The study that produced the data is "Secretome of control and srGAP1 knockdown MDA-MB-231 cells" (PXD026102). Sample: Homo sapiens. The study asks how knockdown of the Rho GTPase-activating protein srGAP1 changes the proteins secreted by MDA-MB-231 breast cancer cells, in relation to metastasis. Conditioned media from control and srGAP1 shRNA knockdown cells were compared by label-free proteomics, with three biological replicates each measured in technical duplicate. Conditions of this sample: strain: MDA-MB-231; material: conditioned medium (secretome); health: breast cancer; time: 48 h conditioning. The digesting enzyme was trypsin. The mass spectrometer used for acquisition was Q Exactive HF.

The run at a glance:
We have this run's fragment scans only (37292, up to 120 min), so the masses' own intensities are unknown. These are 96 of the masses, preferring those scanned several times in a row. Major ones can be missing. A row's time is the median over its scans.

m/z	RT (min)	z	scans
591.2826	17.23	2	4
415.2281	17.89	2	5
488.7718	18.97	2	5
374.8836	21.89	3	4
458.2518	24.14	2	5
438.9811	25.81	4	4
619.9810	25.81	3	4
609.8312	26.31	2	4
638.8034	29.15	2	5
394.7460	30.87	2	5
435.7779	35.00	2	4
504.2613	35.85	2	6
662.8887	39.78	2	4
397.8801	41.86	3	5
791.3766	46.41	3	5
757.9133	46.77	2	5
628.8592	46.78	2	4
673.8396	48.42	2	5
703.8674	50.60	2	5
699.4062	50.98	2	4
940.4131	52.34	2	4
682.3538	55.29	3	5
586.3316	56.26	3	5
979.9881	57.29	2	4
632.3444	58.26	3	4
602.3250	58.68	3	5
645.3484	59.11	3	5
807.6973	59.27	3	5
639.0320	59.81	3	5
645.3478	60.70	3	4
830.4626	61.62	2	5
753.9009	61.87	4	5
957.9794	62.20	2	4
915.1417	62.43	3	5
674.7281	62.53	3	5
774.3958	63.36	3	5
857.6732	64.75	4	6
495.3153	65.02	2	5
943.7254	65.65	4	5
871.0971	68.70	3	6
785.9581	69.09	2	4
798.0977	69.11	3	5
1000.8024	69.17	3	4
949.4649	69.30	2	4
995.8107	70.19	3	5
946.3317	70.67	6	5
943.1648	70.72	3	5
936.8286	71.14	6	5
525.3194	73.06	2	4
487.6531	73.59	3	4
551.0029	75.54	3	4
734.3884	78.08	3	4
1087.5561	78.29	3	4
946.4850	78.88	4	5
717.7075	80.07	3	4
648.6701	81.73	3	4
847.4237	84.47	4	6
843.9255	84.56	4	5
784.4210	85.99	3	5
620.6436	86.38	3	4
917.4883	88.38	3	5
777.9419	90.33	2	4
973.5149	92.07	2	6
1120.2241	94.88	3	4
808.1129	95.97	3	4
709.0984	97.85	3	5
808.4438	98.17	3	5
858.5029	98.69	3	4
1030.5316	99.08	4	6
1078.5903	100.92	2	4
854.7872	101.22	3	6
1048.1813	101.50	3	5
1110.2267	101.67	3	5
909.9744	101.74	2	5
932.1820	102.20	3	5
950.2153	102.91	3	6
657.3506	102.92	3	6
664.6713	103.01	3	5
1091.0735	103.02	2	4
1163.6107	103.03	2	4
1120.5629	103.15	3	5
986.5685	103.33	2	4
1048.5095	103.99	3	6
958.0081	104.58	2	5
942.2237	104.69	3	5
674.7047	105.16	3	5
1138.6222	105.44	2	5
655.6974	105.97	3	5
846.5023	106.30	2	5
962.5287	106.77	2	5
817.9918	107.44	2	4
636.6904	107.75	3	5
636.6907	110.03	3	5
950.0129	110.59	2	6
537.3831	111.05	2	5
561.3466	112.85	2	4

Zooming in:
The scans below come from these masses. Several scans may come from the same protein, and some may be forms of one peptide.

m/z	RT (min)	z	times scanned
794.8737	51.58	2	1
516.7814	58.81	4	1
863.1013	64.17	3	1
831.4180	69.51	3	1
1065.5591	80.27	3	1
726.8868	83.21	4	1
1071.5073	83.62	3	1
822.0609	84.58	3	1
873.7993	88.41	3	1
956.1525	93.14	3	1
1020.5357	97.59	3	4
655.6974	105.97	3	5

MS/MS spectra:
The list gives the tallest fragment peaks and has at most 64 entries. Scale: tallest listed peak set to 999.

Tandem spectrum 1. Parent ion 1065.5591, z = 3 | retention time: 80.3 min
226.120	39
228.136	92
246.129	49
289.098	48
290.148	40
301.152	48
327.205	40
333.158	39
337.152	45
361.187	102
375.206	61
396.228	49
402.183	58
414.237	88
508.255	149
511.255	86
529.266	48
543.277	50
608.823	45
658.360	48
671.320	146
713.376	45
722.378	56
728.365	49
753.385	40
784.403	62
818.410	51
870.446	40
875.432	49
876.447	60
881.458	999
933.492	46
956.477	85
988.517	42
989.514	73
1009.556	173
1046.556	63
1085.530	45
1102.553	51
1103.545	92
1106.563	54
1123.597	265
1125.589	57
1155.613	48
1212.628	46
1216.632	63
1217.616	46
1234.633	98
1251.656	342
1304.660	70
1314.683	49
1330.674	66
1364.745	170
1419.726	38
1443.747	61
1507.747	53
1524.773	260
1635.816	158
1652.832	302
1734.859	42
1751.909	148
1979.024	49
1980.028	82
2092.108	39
Fragment matches: 290.148 y2+ | 361.187 y3+ | 508.255 y4+ | 671.320 y5+ | 784.403 y6+ | 881.458 y7+ | 1009.556 y8+ | 1123.597 y9+ | 1251.656 y10+ | 1364.745 y11+ | 1524.773 y12+ | 1652.832 y13+ | 1751.909 y14+ | 876.447 y14++ | 1979.024 y16+ | 2092.108 y17+ | 1046.556 y17++ | 1155.613 y19++ | 1212.628 y20++ | 1419.726 y24++ | 989.514 y25+++ | 414.237 b4+ | 529.266 b5+ | 956.477 b9+ | 1103.545 b10+ | 1216.632 b11+ | 608.823 b11++ | 1330.674 b12+ | 1443.747 b13+ | 722.378 b13++ | 1106.563 y9-NH3+ | 1234.633 y10-NH3+ | 1507.747 y12-NH3+ | 1635.816 y13-NH3+ | 818.410 y13-NH3++ | 396.228 b4-H2O+ | 511.255 b5-H2O+ | 753.385 b7-H2O+ | 1085.530 b10-H2O+ | 713.376 b13-H2O++ | 228.136 internal-LN | 289.098 internal-QC(cam) | 301.152 internal-KGD | 327.205 internal-NLV | 333.158 internal-NAF | 375.206 internal-FLN | 402.183 internal-QC(cam)I | 1980.028 y16+ 13C
First choice: EVKGDLENAFLNLVQC(cam)IQNKPLYFADR
Probability correct: 0.99
Competing matches: none found

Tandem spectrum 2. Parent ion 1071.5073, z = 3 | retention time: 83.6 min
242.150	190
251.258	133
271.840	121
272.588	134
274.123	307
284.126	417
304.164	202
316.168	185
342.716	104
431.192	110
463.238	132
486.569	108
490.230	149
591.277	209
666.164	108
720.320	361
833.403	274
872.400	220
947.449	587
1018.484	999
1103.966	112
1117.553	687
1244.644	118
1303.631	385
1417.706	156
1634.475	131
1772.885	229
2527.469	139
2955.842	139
Fragment matches: 304.164 y2+ | 490.230 y4+ | 591.277 y5+ | 720.320 y6+ | 833.403 y7+ | 947.449 y8+ | 1018.484 y9+ | 1117.553 y10+ | 1303.631 y11+ | 274.123 b2+ | 872.400 b8+ | 284.126 internal-PAD | 316.168 internal-PAF | 431.192 internal-DPAF | 463.238 internal-PAFF
First choice: IC(cam)PADPAFFSFINNSDLWVANIETGEER
Probability correct: 0.90
Competing matches: none found

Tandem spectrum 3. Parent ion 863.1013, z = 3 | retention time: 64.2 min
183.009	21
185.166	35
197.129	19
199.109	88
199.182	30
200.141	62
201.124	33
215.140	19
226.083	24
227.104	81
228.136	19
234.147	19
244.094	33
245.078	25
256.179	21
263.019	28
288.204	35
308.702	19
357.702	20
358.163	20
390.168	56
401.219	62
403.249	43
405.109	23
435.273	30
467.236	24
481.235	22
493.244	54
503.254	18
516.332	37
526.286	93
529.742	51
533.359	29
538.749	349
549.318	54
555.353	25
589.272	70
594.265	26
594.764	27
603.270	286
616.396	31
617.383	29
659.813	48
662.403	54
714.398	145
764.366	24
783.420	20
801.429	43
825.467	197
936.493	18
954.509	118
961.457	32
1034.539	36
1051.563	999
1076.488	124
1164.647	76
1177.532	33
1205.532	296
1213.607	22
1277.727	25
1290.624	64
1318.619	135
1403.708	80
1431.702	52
Fragment matches: 288.204 y2+ | 435.273 y3+ | 549.318 y4+ | 662.403 y5+ | 825.467 y6+ | 954.509 y7+ | 1051.563 y8+ | 526.286 y8++ | 1164.647 y9+ | 1277.727 y10+ | 256.179 b2+ | 403.249 b3+ | 516.332 b4+ | 936.493 y7-H2O+ | 1034.539 y8-NH3+ | 714.398 b6-CH4SO+ | 390.168 internal-PEY | 503.254 internal-IPEY | 764.366 internal-PEYLNF
First choice: RVFIM(ox)DNC(cam)EELIPEYLNFIR
Probability correct: 0.99
Competing matches: none found

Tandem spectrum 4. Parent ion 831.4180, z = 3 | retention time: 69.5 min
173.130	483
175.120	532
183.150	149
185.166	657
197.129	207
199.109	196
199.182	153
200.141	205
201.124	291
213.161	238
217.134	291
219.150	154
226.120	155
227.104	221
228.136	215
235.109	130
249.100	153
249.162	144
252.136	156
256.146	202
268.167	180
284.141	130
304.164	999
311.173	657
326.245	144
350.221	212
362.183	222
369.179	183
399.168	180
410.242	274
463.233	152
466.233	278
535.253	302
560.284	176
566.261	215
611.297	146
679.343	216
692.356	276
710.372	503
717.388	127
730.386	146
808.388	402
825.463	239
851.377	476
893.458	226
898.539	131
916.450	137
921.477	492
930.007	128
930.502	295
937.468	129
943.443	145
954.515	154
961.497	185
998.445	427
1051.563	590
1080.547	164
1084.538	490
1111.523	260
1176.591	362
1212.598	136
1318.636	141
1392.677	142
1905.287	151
Fragment matches: no ion series assigned
First choice: no reliable match

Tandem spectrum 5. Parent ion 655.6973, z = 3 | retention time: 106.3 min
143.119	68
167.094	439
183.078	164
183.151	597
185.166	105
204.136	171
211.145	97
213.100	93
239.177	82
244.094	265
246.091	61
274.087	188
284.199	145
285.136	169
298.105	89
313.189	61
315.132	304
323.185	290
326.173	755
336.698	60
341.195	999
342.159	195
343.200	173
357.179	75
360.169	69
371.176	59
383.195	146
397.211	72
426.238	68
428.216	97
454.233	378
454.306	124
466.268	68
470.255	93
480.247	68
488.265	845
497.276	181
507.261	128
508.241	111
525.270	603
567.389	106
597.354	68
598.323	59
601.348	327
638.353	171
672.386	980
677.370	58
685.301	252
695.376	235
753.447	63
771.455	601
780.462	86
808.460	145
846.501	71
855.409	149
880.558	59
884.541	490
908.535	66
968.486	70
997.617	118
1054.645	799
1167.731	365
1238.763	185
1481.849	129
Fragment matches: no ion series assigned
First choice: no peptide assigned

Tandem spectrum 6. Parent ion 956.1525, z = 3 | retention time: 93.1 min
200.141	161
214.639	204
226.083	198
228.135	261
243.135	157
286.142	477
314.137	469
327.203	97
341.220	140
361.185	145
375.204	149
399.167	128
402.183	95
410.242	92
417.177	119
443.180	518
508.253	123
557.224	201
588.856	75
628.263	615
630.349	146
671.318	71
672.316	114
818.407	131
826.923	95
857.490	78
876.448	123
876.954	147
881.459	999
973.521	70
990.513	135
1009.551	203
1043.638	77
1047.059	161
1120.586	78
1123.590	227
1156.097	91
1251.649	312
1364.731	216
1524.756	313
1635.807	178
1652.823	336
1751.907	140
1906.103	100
Against scan 1, the neutral mass is about 328.22 Da lighter. The peaks in common include scan 1's y8+, y9+, y10+, y11+, y12+, y13+, y14+ and y14++. Shifted by that mass: that scan's b9+ to 628.263 (b6+ here).
Fragment matches: 361.185 y3+ | 508.253 y4+ | 671.318 y5+ | 881.459 y7+ | 1009.551 y8+ | 1123.590 y9+ | 1251.649 y10+ | 1364.731 y11+ | 1524.756 y12+ | 1652.823 y13+ | 826.923 y13++ | 1751.907 y14+ | 876.448 y14++ | 314.137 b3+ | 443.180 b4+ | 557.224 b5+ | 628.263 b6+ | 1635.807 y13-NH3+ | 818.407 y13-NH3++ | 286.142 a3+ | 200.141 internal-LN-CO | 228.135 internal-LN | 243.135 internal-LE | 327.203 internal-NLV | 341.220 internal-LNL | 375.204 internal-FLN | 402.183 internal-QC(cam)I | 876.954 y14++ 13C
First choice: (fo)-GDLENAFLNLVQC(cam)IQNKPLYFADR
Probability correct: 0.90
Competing matches: none found

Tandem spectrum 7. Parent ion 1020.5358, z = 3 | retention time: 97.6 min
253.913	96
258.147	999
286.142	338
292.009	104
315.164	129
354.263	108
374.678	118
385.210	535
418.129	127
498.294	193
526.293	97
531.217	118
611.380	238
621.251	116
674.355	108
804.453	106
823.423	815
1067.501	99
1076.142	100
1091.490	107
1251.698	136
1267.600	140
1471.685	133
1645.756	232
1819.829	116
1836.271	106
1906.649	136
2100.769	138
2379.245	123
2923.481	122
Fragment matches: 823.423 y7+ | 1067.501 y9+ | 1267.600 y11+ | 1471.685 y13+ | 1645.756 y15+ | 286.142 b2+ | 385.210 b3+ | 498.294 b4+ | 611.380 b5+ | 258.147 a2+
First choice: (cam)-DLVILLYETALLSSGFSLEDPQTHANR
Probability correct: 0.30
Competing matches: D(cam)LVILLYETALLSSGFSLEDPQTHANR (prob. 0.10)
The peaks do not settle the modification site.

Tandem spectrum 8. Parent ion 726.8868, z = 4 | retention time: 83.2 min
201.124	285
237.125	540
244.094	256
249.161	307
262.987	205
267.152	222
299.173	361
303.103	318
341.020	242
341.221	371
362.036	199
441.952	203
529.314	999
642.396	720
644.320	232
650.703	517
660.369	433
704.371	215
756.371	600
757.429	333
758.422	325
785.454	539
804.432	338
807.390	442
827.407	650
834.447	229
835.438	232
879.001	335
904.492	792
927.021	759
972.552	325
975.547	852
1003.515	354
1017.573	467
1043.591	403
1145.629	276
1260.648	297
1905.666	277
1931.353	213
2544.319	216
Fragment matches: 529.314 y4+ | 642.396 y5+ | 757.429 y6+ | 904.492 y7+ | 1017.573 y8+ | 1145.629 y9+ | 1260.648 y10+ | 704.371 y11++ | 804.432 y13++ | 644.320 b6+ | 807.390 b7+ | 1003.515 b9-H2O+
First choice: ASEKLDYITYLSIFDQLFDIPKER
Probability correct: 0.90
Competing matches: none found

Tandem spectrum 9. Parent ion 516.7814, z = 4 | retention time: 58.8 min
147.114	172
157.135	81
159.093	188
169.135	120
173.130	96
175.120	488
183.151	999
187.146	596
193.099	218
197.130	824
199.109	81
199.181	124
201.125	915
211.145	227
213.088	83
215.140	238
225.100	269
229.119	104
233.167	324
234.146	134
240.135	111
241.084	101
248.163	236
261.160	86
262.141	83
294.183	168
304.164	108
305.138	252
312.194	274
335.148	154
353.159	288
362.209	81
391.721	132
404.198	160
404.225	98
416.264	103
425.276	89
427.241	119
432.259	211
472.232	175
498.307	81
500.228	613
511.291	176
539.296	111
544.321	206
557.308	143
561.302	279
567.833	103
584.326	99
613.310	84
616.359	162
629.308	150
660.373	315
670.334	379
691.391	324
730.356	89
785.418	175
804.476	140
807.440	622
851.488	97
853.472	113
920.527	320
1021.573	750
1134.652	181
Fragment matches: 175.120 y1+ | 304.164 y2+ | 432.259 y3+ | 561.302 y4+ | 660.373 y5+ | 807.440 y6+ | 404.225 y6++ | 920.527 y7+ | 1021.573 y8+ | 511.291 y8++ | 1134.652 y9+ | 567.833 y9++ | 616.359 y10++ | 225.100 b2+ | 353.159 b3+ | 500.228 b4+ | 613.310 b5+ | 670.334 b6+ | 335.148 b3-H2O+ | 472.232 a4+ | 294.183 internal-PIT-H2O | 312.194 internal-PIT | 362.209 internal-TLF | 425.276 internal-PITL
First choice: HSQFIGYPITLFVEKER
Probability correct: 0.99
Competing matches: none found

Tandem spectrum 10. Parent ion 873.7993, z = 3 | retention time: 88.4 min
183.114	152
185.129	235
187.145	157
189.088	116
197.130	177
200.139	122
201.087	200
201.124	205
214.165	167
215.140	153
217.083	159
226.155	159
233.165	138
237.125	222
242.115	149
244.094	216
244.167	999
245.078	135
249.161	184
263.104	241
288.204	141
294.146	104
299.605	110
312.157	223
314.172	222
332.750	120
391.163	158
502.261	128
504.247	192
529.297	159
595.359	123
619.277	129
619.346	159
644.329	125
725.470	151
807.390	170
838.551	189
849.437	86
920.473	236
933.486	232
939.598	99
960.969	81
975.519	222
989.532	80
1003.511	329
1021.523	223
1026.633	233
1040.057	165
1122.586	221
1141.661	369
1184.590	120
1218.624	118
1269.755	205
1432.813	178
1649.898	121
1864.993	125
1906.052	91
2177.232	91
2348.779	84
Compared with scan 8, this peptide measures about 285.14 Da lighter. Recurring here: that scan's b6+ and b7+. Shifted by that mass: that scan's y4+ to 244.167 (y2+ here), y7+ to 619.346 (y5+ here), y10+ to 975.519 (y8+ here).
Fragment matches: 244.167 y2+ | 619.346 y5+ | 975.519 y8+ | 1122.586 y9+ | 529.297 b5+ | 644.329 b6+ | 807.390 b7+ | 920.473 b8+ | 1021.523 b9+ | 1184.590 b10+ | 226.155 y2-H2O+ | 1003.511 b9-H2O+ | 502.261 b9-H2O++ | 391.163 internal-FDQ | 504.247 internal-IFDQ
First choice: ASEKLDYITYLSIFDQLFDIPK
Probability correct: 0.90
Competing matches: none found

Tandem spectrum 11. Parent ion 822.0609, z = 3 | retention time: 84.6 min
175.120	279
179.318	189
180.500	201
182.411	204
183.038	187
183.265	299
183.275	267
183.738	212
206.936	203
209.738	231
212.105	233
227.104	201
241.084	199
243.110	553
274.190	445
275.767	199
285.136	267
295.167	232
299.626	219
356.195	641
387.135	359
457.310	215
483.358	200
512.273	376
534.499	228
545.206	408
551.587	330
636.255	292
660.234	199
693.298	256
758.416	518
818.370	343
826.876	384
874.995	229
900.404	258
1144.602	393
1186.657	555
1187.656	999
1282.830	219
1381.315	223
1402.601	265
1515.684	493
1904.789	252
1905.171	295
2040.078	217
Fragment matches: 295.167 y2+ | 387.135 b3+ | 660.234 b6+ | 545.206 b9++ | 1402.601 b12+ | 1515.684 b13+ | 826.876 b14++ | 900.404 b15++ | 636.255 b11-H2O++
First choice: C(cam)PESGEHYEVTLLHFLQEYL
Probability correct: 0.90
Competing matches: none found

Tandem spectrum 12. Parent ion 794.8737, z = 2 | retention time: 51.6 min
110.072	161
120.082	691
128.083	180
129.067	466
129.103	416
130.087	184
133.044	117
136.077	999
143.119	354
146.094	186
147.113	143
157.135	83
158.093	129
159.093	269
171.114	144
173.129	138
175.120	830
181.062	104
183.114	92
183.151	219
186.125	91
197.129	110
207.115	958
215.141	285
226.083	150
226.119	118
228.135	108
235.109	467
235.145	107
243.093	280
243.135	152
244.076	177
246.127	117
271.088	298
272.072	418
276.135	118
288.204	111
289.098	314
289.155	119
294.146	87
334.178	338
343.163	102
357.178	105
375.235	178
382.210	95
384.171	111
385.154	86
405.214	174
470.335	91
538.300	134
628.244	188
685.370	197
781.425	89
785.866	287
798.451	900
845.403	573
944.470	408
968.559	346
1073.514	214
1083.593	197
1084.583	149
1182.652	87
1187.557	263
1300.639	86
Fragment matches: 175.120 y1+ | 288.204 y2+ | 375.235 y3+ | 538.300 y4+ | 685.370 y5+ | 845.403 y6+ | 944.470 y7+ | 1073.514 y8+ | 1187.557 y9+ | 1300.639 y10+ | 289.098 b2+ | 158.093 y1-NH3+ | 271.088 b2-H2O+ | 272.072 b2-NH3+ | 384.171 b3-H2O+ | 385.154 b3-NH3+ | 628.244 b5-NH3+ | 785.866 precursor-H2O++ | 228.135 internal-LN | 343.163 internal-NEV | 357.178 internal-LNE | 120.082 F immonium | 133.044 C(cam) immonium | 136.077 Y immonium
First choice: QC(cam)LNEVC(cam)FYSLR
Probability correct: 0.99
Competing matches: none found

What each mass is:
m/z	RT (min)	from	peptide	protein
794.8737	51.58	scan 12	QC(cam)LNEVC(cam)FYSLR	MFAP2
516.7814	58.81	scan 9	HSQFIGYPITLFVEKER	HSP90AA1
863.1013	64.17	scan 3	RVFIM(ox)DNC(cam)EELIPEYLNFIR	HSP90AA1
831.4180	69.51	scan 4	unknown	-
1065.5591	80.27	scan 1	EVKGDLENAFLNLVQC(cam)IQNKPLYFADR	ANXA2
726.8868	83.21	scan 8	ASEKLDYITYLSIFDQLFDIPKER	SF3A3
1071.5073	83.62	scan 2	IC(cam)PADPAFFSFINNSDLWVANIETGEER	DPP9
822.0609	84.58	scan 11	C(cam)PESGEHYEVTLLHFLQEYL	DPP9
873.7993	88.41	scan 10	ASEKLDYITYLSIFDQLFDIPK	SF3A3
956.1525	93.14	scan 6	(fo)-GDLENAFLNLVQC(cam)IQNKPLYFADR	ANXA2
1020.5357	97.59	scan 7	(cam)-DLVILLYETALLSSGFSLEDPQTHANR (only a guess)	HSP90AA1, if the peptide is right
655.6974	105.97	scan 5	unknown	-

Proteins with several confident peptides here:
- Scans 1 and 6: 2 peptides of Annexin A2 (ANXA2, P07355). These scans cover residues 247-273 of its 339 residues.
- Scans 2 and 11: 2 peptides of Dipeptidyl peptidase 9 (DPP9, Q86TI2). These scans cover residues 193-220 and 844-863 of its 863 residues.
- Scans 3 and 9: 2 peptides of Heat shock protein HSP 90-alpha (HSP90AA1, P07900). These scans cover residues 210-226 and 367-386 of its 732 residues. Scan 7 may belong here too.
- Scans 8 and 10: 2 peptides of Splicing factor 3A subunit 3 (SF3A3, Q12874). These scans cover residues 154-177 of its 501 residues.